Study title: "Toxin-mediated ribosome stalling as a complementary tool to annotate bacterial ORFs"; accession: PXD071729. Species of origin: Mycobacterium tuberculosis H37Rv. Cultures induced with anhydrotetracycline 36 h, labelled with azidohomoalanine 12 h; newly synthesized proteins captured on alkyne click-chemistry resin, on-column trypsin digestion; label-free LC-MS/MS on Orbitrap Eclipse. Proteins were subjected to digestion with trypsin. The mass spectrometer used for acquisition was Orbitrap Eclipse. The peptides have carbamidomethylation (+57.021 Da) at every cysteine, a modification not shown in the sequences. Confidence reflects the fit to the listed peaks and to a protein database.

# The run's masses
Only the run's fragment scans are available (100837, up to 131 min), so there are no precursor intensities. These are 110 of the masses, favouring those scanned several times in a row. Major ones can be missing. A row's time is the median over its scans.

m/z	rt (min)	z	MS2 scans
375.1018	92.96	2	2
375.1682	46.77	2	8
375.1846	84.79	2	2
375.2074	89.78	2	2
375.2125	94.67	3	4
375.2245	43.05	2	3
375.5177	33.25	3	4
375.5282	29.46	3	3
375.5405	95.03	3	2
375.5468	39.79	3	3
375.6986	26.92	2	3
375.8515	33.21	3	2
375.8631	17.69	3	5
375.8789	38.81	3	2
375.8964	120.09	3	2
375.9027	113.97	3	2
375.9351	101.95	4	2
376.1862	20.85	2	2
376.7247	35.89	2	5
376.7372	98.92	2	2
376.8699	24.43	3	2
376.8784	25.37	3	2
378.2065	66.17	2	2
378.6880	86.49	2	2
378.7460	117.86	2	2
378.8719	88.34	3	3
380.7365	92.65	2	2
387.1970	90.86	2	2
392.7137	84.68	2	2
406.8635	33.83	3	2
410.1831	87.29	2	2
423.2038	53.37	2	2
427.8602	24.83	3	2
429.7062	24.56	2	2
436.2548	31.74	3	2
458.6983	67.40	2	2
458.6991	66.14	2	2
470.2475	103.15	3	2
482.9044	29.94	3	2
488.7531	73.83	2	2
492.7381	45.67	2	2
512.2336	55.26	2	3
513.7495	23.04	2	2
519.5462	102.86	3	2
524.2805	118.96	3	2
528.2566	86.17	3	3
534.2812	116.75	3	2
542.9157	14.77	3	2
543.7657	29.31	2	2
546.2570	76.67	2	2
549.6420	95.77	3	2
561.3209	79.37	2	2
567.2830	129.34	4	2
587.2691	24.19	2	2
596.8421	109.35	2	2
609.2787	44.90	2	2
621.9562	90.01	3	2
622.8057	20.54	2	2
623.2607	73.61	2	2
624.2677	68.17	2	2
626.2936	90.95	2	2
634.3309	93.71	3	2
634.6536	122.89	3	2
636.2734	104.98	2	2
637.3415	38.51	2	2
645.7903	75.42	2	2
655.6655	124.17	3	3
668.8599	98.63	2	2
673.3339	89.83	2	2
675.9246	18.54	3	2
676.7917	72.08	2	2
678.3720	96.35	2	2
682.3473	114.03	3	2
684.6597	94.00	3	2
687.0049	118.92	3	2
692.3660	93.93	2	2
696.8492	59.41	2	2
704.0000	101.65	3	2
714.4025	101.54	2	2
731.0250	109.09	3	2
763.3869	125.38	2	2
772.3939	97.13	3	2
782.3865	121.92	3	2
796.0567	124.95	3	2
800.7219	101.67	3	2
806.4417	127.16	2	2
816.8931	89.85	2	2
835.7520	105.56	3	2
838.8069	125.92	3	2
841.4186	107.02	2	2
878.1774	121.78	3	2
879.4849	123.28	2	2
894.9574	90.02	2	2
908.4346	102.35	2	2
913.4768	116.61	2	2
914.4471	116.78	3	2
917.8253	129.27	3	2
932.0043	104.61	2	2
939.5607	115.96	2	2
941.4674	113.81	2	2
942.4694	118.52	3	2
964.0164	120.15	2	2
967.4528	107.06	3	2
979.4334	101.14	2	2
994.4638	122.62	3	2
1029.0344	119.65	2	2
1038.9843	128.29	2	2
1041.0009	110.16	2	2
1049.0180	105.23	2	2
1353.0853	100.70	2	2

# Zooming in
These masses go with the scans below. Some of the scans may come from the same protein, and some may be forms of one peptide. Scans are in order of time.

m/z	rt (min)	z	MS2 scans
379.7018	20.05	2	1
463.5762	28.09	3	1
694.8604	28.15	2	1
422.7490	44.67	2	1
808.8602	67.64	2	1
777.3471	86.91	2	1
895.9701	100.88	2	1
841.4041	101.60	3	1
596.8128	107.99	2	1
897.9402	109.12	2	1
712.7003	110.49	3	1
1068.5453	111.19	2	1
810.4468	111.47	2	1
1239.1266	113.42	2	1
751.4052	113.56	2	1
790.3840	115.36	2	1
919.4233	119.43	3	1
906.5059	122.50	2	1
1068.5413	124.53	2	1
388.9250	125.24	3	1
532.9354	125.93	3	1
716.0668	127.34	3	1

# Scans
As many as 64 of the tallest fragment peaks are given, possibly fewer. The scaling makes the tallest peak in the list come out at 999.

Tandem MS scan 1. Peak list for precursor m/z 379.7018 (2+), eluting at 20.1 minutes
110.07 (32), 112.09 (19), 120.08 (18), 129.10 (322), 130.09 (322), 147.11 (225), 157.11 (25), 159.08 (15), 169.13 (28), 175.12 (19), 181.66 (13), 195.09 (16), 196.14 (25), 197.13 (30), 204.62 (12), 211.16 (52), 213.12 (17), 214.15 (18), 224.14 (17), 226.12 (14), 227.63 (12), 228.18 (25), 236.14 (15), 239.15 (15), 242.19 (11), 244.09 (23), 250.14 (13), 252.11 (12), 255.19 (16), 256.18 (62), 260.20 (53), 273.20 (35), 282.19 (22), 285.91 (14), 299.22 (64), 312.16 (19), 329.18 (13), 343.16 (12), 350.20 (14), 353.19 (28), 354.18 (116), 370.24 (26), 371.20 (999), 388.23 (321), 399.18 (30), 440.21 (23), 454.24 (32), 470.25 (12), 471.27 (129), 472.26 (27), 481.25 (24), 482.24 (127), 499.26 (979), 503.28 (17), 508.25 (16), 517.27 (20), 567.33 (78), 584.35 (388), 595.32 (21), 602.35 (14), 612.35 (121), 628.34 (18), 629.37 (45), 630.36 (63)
Possible peptides:
1. HGGFVNK (good, 90%)
Matched peaks:
110.07	H immonium
120.08	F immonium
129.10	y1-H2O
130.09	y1-NH3
147.11	y1
195.09	b2
252.11	b3
399.18	b4

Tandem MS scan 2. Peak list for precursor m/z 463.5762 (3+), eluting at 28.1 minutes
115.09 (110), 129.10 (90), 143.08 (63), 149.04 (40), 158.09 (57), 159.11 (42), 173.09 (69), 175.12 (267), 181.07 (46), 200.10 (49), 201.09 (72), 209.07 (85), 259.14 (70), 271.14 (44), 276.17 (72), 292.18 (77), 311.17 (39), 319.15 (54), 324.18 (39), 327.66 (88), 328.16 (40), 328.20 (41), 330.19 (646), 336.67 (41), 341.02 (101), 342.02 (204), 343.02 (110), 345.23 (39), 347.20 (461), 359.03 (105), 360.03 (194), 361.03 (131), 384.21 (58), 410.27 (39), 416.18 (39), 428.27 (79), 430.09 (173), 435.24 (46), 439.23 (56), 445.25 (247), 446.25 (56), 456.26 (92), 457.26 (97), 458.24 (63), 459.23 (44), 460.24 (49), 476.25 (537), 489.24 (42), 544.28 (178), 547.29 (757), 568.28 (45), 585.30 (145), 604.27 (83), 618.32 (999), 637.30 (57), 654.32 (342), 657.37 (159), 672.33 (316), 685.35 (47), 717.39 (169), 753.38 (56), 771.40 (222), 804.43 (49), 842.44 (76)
Possible peptides:
1. KQAQESVAAEATR (firm, 99%)
Matched peaks:
158.09	y1-NH3
173.09	internal AT
175.12	y1
200.10	internal QA
201.09	internal AE
259.14	y2-NH3
276.17	y2
311.17	b3-NH3
327.66	b6-H2O²⁺
328.16	b6-NH3²⁺
328.20	b3
336.67	b6²⁺
347.20	y3
416.18	internal AQES
439.23	b4-NH3
456.26	b4
458.24	y4-H2O
476.25	y4
547.29	y5
568.28	b5-NH3
585.30	b5
618.32	y6
654.32	b6-H2O
672.33	b6
717.39	y7
771.40	b7
804.43	y8
842.44	b8
Likely also present: AAQLSPNAR, 2+, precursor 464.25. Ions: b2 143.08, b3 271.14, y4 457.26, y5 544.28, y6 657.37

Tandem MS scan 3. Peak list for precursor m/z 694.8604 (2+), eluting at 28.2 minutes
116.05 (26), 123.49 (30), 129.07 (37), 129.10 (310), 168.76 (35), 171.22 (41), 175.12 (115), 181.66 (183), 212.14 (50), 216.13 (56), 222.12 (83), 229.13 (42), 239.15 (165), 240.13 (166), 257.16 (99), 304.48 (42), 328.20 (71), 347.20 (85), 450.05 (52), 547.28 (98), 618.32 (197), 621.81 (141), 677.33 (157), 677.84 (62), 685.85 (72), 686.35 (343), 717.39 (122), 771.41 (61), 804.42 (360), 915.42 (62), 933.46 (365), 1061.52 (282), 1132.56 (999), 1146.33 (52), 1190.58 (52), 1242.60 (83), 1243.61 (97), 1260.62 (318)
Same neutral mass as scan 2, in a different charge state and at about the same time. Shared peaks include that scan's b3, b7, y1, y3, y5, y6, y7 and y8.
Possible peptides:
1. KQAQESVAAEATR (firm, 99%)
Matched peaks:
175.12	y1
239.15	b2-H2O
240.13	b2-NH3
257.16	b2
328.20	b3
347.20	y3
547.28	y5
618.32	y6
621.81	y12-H2O²⁺
685.85	precursor-H2O²⁺
686.35	precursor-NH3²⁺
717.39	y7
771.41	b7
804.42	y8
933.46	y9
1061.52	y10
1132.56	y11
1242.60	y12-H2O
1243.61	y12-H2O M+1
1260.62	y12

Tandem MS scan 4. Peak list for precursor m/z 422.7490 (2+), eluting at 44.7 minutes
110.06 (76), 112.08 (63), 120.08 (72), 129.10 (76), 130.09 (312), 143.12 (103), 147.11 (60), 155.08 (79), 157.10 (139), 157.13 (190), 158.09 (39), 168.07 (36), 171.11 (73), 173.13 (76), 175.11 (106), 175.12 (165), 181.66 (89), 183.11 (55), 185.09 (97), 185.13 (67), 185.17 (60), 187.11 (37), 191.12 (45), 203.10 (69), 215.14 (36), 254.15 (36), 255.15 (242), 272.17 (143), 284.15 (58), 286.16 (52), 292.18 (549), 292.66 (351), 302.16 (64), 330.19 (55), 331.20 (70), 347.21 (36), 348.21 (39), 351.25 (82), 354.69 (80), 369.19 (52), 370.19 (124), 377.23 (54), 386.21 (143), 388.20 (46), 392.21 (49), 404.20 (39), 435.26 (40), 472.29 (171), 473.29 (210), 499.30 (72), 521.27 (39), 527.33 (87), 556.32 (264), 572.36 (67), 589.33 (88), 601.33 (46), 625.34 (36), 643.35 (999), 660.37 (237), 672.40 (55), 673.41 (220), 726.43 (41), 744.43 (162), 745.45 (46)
Possible peptides:
1. ALATEIAR (good, 90%)
Matched peaks:
157.13	a2
158.09	y1-NH3
175.12	y1
185.13	b2
286.16	y5-H2O²⁺
589.33	y5
643.35	y6-NH3
660.37	y6

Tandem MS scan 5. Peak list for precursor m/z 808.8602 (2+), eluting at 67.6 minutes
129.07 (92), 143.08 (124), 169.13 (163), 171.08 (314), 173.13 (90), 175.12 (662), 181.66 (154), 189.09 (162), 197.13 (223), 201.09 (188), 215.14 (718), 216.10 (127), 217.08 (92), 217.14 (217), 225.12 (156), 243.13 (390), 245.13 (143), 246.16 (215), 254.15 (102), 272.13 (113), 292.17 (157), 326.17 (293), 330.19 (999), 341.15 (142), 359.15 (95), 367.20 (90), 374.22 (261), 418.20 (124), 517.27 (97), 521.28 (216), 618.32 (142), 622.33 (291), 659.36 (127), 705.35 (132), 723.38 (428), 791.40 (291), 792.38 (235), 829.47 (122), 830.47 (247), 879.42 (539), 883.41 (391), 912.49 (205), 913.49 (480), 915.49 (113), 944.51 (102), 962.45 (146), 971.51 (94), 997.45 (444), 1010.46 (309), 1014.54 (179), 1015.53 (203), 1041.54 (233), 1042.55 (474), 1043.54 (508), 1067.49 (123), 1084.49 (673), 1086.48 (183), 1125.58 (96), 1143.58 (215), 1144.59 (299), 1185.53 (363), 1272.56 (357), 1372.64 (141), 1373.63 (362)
Possible peptides:
1. LMTNM[Oxidation]MSSSTVQDR (firm, 98%)
Matched peaks:
175.12	y1
217.14	a2
245.13	b2
418.20	y3
517.27	y4
618.32	y5
705.35	y6
792.38	y7
879.42	y8
1010.46	y9
Likely also present: ELTSTSNCTTFQAR, 2+, precursor 808.37. Ions: b2 243.13, y2 246.16, y3 374.22, y4 521.28, y5 622.33, y6 723.38, y7 883.41, y8 997.45, y9 1084.49, y10 1185.53, y11 1272.56

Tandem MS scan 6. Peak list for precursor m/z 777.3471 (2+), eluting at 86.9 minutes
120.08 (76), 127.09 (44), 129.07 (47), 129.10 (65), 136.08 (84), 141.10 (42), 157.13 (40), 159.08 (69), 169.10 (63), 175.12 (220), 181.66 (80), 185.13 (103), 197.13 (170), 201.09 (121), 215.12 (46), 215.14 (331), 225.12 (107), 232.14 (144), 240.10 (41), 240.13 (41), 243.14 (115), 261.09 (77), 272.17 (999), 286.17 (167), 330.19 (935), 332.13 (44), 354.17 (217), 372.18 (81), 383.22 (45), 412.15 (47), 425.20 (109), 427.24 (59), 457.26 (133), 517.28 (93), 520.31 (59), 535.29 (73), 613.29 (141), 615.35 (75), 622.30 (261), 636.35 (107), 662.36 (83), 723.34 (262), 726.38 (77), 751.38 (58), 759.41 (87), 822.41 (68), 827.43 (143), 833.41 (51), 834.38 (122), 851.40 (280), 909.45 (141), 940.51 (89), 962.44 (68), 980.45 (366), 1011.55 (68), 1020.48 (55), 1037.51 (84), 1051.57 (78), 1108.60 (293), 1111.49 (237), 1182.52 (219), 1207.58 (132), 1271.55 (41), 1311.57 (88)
Possible peptides:
1. ELEAMEQTGGFEGR (firm, 99%)
Matched peaks:
120.08	F immonium
175.12	y1
215.14	a2
225.12	b2-H2O
232.14	y2
243.14	b2
332.13	internal EAM
354.17	b3-H2O
372.18	b3
425.20	b4-H2O
622.30	y6
723.34	y7
834.38	y8-NH3
851.40	y8
962.44	y9-H2O
980.45	y9
1111.49	y10
1182.52	y11
1311.57	y12

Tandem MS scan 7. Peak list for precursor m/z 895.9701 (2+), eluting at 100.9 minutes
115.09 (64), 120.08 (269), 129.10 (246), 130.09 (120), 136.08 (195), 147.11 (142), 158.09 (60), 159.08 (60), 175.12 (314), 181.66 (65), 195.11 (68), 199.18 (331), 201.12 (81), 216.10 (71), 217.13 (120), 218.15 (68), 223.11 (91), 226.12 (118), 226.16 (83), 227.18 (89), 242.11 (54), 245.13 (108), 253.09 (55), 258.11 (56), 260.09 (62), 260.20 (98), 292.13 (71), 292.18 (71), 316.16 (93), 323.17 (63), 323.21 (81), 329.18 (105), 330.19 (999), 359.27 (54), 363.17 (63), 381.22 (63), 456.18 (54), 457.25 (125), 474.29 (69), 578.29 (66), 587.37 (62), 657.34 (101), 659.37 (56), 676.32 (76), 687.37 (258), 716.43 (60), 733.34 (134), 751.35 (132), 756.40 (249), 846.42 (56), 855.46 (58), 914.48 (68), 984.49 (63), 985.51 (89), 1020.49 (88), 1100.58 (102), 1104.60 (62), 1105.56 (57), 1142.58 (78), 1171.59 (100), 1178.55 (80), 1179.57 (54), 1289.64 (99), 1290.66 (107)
Possible peptides:
1. KSYQAILDANPGSVEAK (good, 90%)
Matched peaks:
129.10	y1-H2O
130.09	y1-NH3
136.08	Y immonium
147.11	y1
201.12	y2-NH3
218.15	y2
329.18	y3-H2O
578.29	b5
687.37	y7
1100.58	y11

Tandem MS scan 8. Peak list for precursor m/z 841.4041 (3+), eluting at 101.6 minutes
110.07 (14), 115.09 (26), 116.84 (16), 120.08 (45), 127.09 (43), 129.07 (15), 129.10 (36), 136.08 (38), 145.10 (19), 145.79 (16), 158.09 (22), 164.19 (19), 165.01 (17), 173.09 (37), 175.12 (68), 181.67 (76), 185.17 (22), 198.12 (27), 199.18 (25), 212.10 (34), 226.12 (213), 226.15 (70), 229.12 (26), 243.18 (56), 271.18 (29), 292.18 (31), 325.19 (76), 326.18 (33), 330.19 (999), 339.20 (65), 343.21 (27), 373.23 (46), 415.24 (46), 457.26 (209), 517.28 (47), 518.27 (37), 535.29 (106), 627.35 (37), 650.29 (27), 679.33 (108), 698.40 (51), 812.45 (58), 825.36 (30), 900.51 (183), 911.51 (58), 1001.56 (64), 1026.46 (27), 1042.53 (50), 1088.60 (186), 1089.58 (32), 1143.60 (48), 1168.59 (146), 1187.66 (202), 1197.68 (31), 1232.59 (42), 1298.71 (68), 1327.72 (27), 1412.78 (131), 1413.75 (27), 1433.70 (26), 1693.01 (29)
Possible peptides:
1. ASADAYATAEASAAQTMVNAVNAPAR (good, 90%)
Matched peaks:
136.08	Y immonium
158.09	y1-NH3
175.12	y1
212.10	b3-H2O
326.18	y3-NH3
343.21	y3
627.35	y6
650.29	b7
698.40	y7
812.45	y8
911.51	y9
1042.53	y10
1143.60	y11
1413.75	y14

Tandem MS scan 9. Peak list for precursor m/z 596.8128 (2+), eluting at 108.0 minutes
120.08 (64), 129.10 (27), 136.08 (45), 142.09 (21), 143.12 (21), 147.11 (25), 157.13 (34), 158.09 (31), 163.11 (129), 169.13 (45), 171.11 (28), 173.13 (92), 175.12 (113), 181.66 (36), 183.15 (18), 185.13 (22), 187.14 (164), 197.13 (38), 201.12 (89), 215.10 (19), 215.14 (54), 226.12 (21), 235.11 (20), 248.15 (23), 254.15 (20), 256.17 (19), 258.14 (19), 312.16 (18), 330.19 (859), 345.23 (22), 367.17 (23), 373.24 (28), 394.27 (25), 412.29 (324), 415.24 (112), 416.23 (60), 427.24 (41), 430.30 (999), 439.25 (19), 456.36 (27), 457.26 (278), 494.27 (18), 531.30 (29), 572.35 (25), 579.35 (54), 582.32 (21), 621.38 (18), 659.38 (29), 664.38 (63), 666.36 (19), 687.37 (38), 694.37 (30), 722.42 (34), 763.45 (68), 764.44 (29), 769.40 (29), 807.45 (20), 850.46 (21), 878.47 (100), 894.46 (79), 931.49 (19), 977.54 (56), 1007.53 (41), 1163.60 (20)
Possible peptides:
1. NAEALYWIGR (good, 90%)
Matched peaks:
136.08	Y immonium
158.09	a2
175.12	y1
345.23	y3
531.30	y4
694.37	y5
807.45	y6
878.47	y7
1007.53	y8

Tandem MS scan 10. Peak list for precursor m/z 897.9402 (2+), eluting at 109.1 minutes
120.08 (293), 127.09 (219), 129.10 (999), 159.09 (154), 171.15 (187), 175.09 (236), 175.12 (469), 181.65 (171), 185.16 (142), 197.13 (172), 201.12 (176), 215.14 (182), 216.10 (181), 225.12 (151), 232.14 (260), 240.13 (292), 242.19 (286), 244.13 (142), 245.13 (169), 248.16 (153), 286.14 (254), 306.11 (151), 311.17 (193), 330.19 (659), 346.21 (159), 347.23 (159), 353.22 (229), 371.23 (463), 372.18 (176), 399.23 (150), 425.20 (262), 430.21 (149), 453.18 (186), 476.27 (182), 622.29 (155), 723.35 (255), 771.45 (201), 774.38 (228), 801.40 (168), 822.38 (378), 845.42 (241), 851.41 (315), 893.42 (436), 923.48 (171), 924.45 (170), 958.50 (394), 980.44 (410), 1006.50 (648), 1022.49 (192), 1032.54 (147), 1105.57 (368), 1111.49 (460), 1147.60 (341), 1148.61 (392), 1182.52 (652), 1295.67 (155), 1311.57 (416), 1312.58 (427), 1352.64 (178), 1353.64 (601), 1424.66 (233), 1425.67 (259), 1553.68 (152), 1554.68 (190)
Against scan 6, the neutral mass is about 241.19 Da heavier. Recurring here: that scan's y2, y6, y7, y8, y9, y10, y11 and y12.
Possible peptides:
1. LKELEAMEQTGGFEGR (firm, 99%)
Matched peaks:
120.08	F immonium
175.12	y1
216.10	internal TGG
232.14	y2
242.19	b2
353.22	b3-H2O
371.23	b3
622.29	y6
723.35	y7
851.41	y8
980.44	y9
1111.49	y10
1182.52	y11
1311.57	y12
1312.58	y12 M+1
1424.66	y13
1425.67	y13 M+1
1553.68	y14
1554.68	y14 M+1

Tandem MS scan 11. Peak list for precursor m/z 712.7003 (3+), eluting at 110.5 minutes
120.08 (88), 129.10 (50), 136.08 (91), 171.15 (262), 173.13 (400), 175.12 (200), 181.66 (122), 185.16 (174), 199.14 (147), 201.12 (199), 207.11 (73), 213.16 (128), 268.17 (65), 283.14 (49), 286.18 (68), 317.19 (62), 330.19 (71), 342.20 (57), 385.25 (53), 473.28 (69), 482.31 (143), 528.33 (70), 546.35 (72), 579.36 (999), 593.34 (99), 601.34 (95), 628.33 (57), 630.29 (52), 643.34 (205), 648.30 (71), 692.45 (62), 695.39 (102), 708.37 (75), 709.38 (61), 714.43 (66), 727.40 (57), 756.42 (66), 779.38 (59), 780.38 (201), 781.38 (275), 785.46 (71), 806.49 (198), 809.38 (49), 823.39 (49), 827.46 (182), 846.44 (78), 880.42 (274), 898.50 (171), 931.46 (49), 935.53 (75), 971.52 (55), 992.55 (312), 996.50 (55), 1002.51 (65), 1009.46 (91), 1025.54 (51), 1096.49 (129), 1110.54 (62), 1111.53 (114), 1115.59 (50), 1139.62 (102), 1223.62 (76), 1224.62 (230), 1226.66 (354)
Possible peptides:
1. LVTAGGEVLSLSEGDDYLAAR (firm, 99%)
Matched peaks:
136.08	Y immonium
175.12	y1
185.16	a2
213.16	b2
317.19	y3
593.34	y5
628.33	b7
708.37	y6
709.38	b8-H2O
727.40	b8
823.39	y7
880.42	y8
1009.46	y9
1096.49	y10
Likely also present: VVSFGENLPPPLR, 2+, precursor 712.90. Ions: b2 199.14, b3 286.18, y3 385.25, y4 482.31, y5 579.36, y7 806.49, y8 935.53, y9 992.55, y10 1139.62, y11 1226.66

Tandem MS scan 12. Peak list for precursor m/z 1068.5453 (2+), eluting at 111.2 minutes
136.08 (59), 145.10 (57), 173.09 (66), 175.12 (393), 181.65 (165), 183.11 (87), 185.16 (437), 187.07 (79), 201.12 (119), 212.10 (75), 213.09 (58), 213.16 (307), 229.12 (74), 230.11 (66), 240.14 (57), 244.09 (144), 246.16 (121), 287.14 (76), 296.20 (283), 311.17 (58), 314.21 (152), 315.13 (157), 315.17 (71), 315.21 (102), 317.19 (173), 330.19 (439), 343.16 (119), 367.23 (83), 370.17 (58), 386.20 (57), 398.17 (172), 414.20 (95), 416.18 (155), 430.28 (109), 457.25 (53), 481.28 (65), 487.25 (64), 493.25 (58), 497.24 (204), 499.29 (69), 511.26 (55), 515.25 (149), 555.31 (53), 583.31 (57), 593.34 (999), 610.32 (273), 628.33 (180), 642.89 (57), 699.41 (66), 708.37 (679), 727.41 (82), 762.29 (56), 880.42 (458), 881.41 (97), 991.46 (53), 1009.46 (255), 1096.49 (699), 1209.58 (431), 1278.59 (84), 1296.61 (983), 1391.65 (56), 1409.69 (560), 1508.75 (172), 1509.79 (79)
The same neutral mass as scan 11, at another charge. Recurring here: that scan's b8, y1, y3, y5, y6, y8, y9 and y10.
Possible peptides:
1. LVTAGGEVLSLSEGDDYLAAR (firm, 99%)
Matched peaks:
136.08	Y immonium
145.10	internal TA-CO
173.09	internal TA
175.12	y1
183.11	internal VT-H2O
185.16	a2
187.07	internal GE
201.12	internal VT
212.10	internal TAG-H2O
213.16	b2
229.12	internal EV
230.11	internal TAG
244.09	internal GGE
246.16	y2
287.14	internal TAGG
296.20	b3-H2O
314.21	b3
315.13	internal AGGE
317.19	y3
343.16	internal GGEV
367.23	b4-H2O
430.28	y4
481.28	b6-H2O
499.29	b6
593.34	y5
610.32	b7-H2O
628.33	b7
708.37	y6
727.41	b8
880.42	y8
991.46	y9-H2O
1009.46	y9
1096.49	y10
1209.58	y11
1278.59	y12-H2O
1296.61	y12
1409.69	y13
1508.75	y14

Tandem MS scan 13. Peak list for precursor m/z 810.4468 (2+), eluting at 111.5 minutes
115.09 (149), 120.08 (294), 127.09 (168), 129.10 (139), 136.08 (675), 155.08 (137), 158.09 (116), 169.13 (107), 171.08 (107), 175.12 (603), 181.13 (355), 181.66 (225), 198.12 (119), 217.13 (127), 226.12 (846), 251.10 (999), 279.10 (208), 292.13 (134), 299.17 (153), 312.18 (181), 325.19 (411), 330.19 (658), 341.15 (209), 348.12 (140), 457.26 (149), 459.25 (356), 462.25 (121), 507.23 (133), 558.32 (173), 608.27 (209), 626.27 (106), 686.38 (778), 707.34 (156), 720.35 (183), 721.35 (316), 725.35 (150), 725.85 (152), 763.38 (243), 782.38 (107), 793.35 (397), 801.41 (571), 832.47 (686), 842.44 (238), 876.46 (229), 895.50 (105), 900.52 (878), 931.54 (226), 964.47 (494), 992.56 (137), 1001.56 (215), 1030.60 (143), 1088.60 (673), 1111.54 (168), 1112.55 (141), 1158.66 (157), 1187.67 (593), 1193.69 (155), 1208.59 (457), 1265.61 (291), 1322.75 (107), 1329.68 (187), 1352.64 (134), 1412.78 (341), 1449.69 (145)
Possible peptides:
1. QGLYQVVPGIYQVR (good, 90%)
Matched peaks:
136.08	Y immonium
158.09	a2
175.12	y1
299.17	b3
832.47	y7
931.54	y8
1030.60	y9
1158.66	y10
1329.68	b12-NH3
Likely also present: DYSTQNASGGPSGPFYDGAVFHR, 3+, precursor 810.70. Ions: b2 279.10, y2 312.18, y3 459.25, y4 558.32, y6 686.38, y7 801.41, y8 964.47, y9 1111.54, y10 1208.59, y11 1265.61, y12 1352.64, y13 1449.69

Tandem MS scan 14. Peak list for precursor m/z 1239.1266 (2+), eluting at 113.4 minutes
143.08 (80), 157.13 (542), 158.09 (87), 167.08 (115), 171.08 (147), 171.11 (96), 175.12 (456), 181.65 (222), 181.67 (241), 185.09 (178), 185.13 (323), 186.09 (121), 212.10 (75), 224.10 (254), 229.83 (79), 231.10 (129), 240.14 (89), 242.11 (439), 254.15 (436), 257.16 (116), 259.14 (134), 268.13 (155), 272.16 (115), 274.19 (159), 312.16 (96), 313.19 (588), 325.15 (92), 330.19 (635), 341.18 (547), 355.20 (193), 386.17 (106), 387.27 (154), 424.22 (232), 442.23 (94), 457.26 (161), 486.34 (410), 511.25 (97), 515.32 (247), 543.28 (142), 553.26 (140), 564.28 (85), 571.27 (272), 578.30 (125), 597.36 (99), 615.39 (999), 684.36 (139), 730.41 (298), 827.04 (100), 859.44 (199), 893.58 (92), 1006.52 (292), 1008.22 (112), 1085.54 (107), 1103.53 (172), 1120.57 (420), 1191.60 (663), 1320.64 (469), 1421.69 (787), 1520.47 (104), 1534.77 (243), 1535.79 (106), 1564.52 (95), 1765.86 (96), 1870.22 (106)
Possible peptides:
1. ALSTPSGVTEITEANFEDEVIVR (firm, 99%)
Matched peaks:
157.13	a2
158.09	y1-NH3
167.08	internal PS-H2O
175.12	y1
185.09	internal PS
185.13	b2
186.09	internal AN
224.10	internal PSG-H2O
231.10	internal TE
242.11	internal PSG
254.15	b3-H2O
257.16	y2-NH3
272.16	b3
274.19	y2
341.18	internal PSGV
355.20	b4-H2O
387.27	y3
442.23	internal PSGVT
486.34	y4
571.27	internal PSGVTE
615.39	y5
730.41	y6
859.44	y7
1006.52	y8
1120.57	y9
1191.60	y10
1320.64	y11
1421.69	y12
1534.77	y13

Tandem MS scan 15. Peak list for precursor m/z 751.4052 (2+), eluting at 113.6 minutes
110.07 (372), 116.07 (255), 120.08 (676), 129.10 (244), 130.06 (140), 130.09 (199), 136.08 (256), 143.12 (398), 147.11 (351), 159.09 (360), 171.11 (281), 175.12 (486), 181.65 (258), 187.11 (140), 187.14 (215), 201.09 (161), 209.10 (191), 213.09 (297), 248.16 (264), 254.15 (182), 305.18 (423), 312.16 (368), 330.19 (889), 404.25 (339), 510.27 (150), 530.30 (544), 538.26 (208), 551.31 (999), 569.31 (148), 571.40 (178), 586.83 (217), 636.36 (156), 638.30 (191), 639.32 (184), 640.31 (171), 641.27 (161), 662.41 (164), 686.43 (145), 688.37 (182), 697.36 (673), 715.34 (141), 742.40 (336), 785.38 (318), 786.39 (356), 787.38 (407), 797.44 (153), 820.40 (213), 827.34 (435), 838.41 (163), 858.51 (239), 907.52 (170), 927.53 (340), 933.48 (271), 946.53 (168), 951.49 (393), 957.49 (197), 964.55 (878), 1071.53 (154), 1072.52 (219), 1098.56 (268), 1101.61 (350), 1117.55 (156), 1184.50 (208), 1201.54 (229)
Possible peptides:
1. ETVAHGGSVLFVGTK (firm, 99%)
Matched peaks:
110.07	H immonium
120.08	F immonium
129.10	y1-H2O
130.09	y1-NH3
143.12	internal VA-CO
147.11	y1
171.11	internal VA
187.11	internal SV
209.10	internal AH
213.09	b2-H2O
248.16	y2
305.18	y3
312.16	b3-H2O
404.25	y4
510.27	a5
538.26	b5
586.83	y12²⁺
636.36	y13²⁺
742.40	precursor-H2O²⁺
820.40	b9-H2O
838.41	b9
907.52	y9
933.48	b10-H2O
946.53	y10-H2O
951.49	b10
964.55	y10
1098.56	b11
1101.61	y11

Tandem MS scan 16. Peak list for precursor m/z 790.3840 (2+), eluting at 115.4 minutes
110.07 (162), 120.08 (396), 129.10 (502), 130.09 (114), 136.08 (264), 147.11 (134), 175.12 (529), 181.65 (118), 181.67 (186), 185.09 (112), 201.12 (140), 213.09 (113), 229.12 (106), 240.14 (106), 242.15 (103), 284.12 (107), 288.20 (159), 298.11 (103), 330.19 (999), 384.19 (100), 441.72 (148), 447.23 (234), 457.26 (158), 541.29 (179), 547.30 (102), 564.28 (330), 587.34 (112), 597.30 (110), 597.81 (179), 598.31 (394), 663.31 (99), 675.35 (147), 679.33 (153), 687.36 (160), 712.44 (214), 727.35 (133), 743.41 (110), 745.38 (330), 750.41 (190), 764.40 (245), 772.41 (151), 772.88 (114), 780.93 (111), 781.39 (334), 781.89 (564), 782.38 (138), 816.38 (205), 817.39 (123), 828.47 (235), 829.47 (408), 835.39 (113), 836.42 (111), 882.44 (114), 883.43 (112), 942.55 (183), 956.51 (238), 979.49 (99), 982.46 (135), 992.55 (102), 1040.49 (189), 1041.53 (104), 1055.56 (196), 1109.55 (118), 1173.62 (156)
Possible peptides:
1. [Gln->pyro-Glu]-QLLDSGTHFGHQTR (firm, 99%)
Matched peaks:
110.07	H immonium
120.08	F immonium
175.12	y1
441.72	y7²⁺
541.29	y4
564.28	y10²⁺
597.30	b6
598.31	y5
727.35	y6-H2O
745.38	y6
781.39	precursor-H2O²⁺
781.89	precursor-NH3²⁺
817.39	b8-H2O
835.39	b8
882.44	y7
982.46	b9
1040.49	y9

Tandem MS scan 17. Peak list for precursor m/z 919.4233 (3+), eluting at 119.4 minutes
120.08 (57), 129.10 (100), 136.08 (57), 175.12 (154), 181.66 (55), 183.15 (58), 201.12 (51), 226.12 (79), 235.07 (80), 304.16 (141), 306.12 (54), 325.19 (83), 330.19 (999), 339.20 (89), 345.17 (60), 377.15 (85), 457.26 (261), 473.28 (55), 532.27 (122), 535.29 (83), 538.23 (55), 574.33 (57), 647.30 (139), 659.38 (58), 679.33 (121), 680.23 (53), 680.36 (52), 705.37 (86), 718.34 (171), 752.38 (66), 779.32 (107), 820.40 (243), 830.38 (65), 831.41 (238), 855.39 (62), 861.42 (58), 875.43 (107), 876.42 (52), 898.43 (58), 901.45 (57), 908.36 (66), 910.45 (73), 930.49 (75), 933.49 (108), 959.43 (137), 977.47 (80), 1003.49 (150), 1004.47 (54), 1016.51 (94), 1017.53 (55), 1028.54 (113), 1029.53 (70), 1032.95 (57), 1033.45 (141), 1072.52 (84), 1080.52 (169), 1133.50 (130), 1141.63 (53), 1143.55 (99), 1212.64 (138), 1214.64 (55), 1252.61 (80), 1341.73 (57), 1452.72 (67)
Possible peptides:
1. AVGSGHSFTDIACTDGVM[Oxidation]IDMTGLQR as its M+1 isotope (good, 90%)
Matched peaks:
120.08	F immonium
175.12	y1
473.28	y4
574.33	y5
705.37	y6
718.34	y13-NH3²⁺
820.40	y7
933.49	y8
959.43	b10
1072.52	b11
1080.52	y9
1143.55	b12

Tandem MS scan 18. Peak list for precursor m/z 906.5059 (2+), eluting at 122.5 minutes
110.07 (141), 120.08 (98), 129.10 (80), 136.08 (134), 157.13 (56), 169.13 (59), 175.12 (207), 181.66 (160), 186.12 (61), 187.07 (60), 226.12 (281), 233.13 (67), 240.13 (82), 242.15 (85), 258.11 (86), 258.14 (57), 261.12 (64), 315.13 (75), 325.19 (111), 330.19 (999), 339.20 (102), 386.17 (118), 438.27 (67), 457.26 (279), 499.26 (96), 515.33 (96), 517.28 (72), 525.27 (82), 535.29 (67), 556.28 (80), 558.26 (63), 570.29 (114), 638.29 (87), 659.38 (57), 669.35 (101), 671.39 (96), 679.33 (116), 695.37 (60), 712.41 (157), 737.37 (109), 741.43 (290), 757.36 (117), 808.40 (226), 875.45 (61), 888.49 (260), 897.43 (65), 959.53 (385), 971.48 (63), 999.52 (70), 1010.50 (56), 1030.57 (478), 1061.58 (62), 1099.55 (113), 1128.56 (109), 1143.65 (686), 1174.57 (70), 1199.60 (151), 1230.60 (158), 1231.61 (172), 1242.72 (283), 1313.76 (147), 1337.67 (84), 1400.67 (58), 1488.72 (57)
Possible peptides:
1. LAGEQAVLAAFPEAAVVR (firm, 99%)
Matched peaks:
120.08	F immonium
157.13	a2
175.12	y1
242.15	b3
258.11	internal AGE
315.13	internal GEQ
515.33	y5
570.29	b6
669.35	b7
712.41	y14-H2O²⁺
741.43	y7
888.49	y8
959.53	y9
1030.57	y10
1143.65	y11
1242.72	y12
1313.76	y13

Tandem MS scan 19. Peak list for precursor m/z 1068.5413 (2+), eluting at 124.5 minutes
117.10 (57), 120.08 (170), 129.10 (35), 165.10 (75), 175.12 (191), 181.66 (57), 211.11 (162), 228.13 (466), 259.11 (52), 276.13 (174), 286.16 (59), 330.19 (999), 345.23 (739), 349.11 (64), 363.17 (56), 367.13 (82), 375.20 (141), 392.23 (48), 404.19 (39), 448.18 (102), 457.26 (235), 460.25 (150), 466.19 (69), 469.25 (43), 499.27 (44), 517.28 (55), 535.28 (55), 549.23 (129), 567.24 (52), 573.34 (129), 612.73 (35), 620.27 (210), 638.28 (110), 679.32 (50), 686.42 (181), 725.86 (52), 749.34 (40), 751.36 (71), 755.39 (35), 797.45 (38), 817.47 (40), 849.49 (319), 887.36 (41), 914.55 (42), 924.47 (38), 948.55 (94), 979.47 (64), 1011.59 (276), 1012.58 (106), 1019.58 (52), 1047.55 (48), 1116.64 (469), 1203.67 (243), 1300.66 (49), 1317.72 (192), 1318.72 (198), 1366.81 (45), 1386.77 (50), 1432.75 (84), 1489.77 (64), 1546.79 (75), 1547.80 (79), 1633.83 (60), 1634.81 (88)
Possible peptides:
1. VQFQSGGN[Deamidated]NSPAVYLLDGLR (fair, 75%)
2. VQFQSGGNN[Deamidated]SPAVYLLDGLR (speculative, 20%)
Same sequence; the site is what is uncertain.
Matched peaks, taking the likeliest candidate:
120.08	F immonium
175.12	y1
211.11	b2-NH3
228.13	b2
276.13	internal QF
345.23	y3
363.17	internal FQS
375.20	b3
404.19	internal QFQ
460.25	y4
573.34	y5
686.42	y6
849.49	y7
948.55	y8
1116.64	y10
1203.67	y11
1317.72	y12
1318.72	y12 M+1
1432.75	y13
1489.77	y14
1546.79	y15
1547.80	y15 M+1
1633.83	y16

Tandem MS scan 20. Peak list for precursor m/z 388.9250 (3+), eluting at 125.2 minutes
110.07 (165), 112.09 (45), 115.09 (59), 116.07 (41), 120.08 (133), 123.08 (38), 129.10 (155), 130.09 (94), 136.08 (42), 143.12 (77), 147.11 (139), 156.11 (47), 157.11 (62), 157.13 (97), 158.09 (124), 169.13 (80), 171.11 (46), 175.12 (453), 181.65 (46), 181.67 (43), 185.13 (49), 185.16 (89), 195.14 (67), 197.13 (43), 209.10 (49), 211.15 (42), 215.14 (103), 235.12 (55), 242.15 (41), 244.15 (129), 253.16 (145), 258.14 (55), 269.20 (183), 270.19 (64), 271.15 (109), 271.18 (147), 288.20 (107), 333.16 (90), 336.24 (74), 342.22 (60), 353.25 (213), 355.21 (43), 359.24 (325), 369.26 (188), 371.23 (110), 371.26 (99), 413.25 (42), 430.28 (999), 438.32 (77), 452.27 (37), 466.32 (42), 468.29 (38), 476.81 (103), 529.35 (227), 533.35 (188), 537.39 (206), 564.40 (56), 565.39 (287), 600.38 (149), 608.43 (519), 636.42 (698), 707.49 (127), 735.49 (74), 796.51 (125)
Possible peptides:
1. VLRPVAVAALR (firm, 99%)
Matched peaks:
112.09	R-NH3 immonium
143.12	internal VA-CO
157.11	y1-H2O
158.09	y1-NH3
169.13	internal PV-CO
171.11	internal VA
175.12	y1
185.13	b3²⁺
185.16	a2
197.13	internal PV
242.15	internal AVA
270.19	y2-H2O
271.18	y2-NH3
288.20	y2
342.22	y3-NH3
359.24	y3
369.26	b3
413.25	y4-NH3
430.28	y4
438.32	a4
466.32	b4
468.29	y9-NH3²⁺
476.81	y9²⁺
529.35	y5
533.35	y10²⁺
537.39	a5
565.39	b5
600.38	y6
608.43	a6
636.42	b6
707.49	a7
735.49	b7
796.51	y8

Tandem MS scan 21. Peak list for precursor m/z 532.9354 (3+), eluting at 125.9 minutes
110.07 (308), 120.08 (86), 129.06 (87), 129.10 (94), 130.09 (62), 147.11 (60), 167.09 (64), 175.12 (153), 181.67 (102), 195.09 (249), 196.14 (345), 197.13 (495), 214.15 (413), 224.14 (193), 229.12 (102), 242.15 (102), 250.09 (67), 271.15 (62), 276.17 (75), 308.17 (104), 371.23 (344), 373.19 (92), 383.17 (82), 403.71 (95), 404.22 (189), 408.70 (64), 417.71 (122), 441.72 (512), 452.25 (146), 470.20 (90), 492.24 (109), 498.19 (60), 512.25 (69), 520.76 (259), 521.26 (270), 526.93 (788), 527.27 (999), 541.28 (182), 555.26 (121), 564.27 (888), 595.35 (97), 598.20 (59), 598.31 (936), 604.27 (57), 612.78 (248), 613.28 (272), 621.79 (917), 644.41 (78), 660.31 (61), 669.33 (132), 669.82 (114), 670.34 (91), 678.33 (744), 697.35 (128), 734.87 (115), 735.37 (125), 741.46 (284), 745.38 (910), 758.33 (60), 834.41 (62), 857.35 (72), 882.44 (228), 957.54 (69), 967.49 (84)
Relative to scan 16, this peptide measures about 17.03 Da heavier. Recurring here: scan 16's y1, y4, y5, y6, y7, y7²⁺ and y10²⁺.
Possible peptides:
1. QLLDSGTHFGHQTR (firm, 99%)
Matched peaks:
110.07	H immonium
120.08	F immonium
167.09	internal GH-CO
175.12	y1
195.09	internal GH
214.15	a2
224.14	b2-H2O
229.12	internal LD
242.15	b2
271.15	y4²⁺
276.17	y2
373.19	y6²⁺
383.17	internal SGTH
404.22	y3
417.71	b8-H2O²⁺
441.72	y7²⁺
452.25	b4-H2O
492.24	y8²⁺
520.76	y9²⁺
521.26	y9²⁺ M+1
526.93	precursor-H2O³⁺
527.27	precursor-H2O³⁺ M+1
541.28	y4
555.26	y10-H2O²⁺
564.27	y10²⁺
598.31	y5
612.78	y11-H2O²⁺
613.28	y11-H2O²⁺ M+1
621.79	y11²⁺
669.82	y12-NH3²⁺
678.33	y12²⁺
697.35	b7-H2O
734.87	y13²⁺
735.37	y13²⁺ M+1
745.38	y6
834.41	b8-H2O
882.44	y7

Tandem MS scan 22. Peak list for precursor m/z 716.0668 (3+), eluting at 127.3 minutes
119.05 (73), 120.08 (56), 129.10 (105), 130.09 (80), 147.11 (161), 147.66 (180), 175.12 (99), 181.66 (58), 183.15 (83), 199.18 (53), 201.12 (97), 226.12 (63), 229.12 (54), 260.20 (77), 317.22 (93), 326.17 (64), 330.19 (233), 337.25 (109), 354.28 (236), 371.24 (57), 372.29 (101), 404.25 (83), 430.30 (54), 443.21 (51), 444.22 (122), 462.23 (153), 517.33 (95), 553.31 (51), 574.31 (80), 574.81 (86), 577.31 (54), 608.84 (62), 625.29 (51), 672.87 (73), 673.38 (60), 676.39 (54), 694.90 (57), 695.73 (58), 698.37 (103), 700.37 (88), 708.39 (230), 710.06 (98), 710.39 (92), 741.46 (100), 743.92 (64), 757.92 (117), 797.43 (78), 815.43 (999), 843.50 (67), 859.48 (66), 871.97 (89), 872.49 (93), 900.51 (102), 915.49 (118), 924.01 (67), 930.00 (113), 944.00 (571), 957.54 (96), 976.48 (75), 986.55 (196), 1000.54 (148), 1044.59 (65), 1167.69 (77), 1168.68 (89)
Possible peptides:
1. [Acetyl]-TRPRPPLGPAMAGAVDLSGIK (firm, 99%)
Matched peaks:
129.10	y1-H2O
130.09	y1-NH3
147.11	y1
201.12	internal LS
226.12	internal GPA
229.12	internal DL
260.20	y2
317.22	y3
404.25	y4
517.33	y5
608.84	b11²⁺
672.87	b13²⁺
708.39	b14²⁺
710.06	precursor-H2O³⁺
710.39	precursor-NH3³⁺
757.92	b15²⁺
797.43	y17²⁺
815.43	b16²⁺
871.97	b17²⁺
900.51	b8-NH3
915.49	b18²⁺
924.01	y19²⁺
944.00	b19²⁺
1000.54	b20²⁺

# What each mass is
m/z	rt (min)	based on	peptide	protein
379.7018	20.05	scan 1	HGGFVNK	Probable conserved transmembrane protein (I6X7Z3)
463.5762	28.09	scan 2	KQAQESVAAEATR	rpsB
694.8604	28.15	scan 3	KQAQESVAAEATR	rpsB
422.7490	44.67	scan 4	ALATEIAR	Probable conserved transmembrane alanine rich protein (I6YAE2)
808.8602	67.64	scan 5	LMTNM[Oxidation]MSSSTVQDR	Rv1771
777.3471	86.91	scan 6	ELEAMEQTGGFEGR	rpsB
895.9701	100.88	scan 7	KSYQAILDANPGSVEAK	Rv1324
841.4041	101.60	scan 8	ASADAYATAEASAAQTMVNAVNAPAR	PE12
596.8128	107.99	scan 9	NAEALYWIGR	Conserved protein (P71733)
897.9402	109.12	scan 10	LKELEAMEQTGGFEGR	rpsB
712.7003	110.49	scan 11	LVTAGGEVLSLSEGDDYLAAR	Rv1771
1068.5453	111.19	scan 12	LVTAGGEVLSLSEGDDYLAAR	Rv1771
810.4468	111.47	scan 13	QGLYQVVPGIYQVR	Linear primary-alkylsulfatase (O69728)
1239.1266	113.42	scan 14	ALSTPSGVTEITEANFEDEVIVR	Rv1324
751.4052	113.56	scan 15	ETVAHGGSVLFVGTK	rpsB
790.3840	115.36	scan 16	[Gln->pyro-Glu]-QLLDSGTHFGHQTR	rpsB
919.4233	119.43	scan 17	AVGSGHSFTDIACTDGVM[Oxidation]IDMTGLQR as its M+1 isotope	Rv1771
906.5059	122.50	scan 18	LAGEQAVLAAFPEAAVVR	rmlD
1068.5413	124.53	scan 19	VQFQSGGN[Deamidated]NSPAVYLLDGLR (site uncertain)	fbpB
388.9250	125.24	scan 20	VLRPVAVAALR	Probable conserved transmembrane protein (I6X7Z3)
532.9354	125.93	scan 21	QLLDSGTHFGHQTR	rpsB
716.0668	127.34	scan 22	[Acetyl]-TRPRPPLGPAMAGAVDLSGIK	Rv1324

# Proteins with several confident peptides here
- Scans 1 and 20: 2 peptides of Probable conserved transmembrane protein (Rv3645, I6X7Z3). These scans cover residues 194-204 and 401-407 of its 549 residues.
- Scans 2, 3, 6, 10, 15, 16 and 21: 5 peptides of Small ribosomal subunit protein uS2 (rpsB, P9WH39). These scans cover residues 8-21, 59-86 and 114-129 of its 287 residues.
- Scans 5, 11, 12 and 17: 3 peptides of L-gulono-1,4-lactone dehydrogenase (Rv1771, P9WIT3). These scans cover residues 44-69, 140-160 and 270-283 of its 428 residues.
- Scans 7, 14 and 22: 3 peptides of Uncharacterized protein Rv1324 (Rv1324, P9WG61). These scans cover residues 2-22, 38-60 and 190-206 of its 304 residues.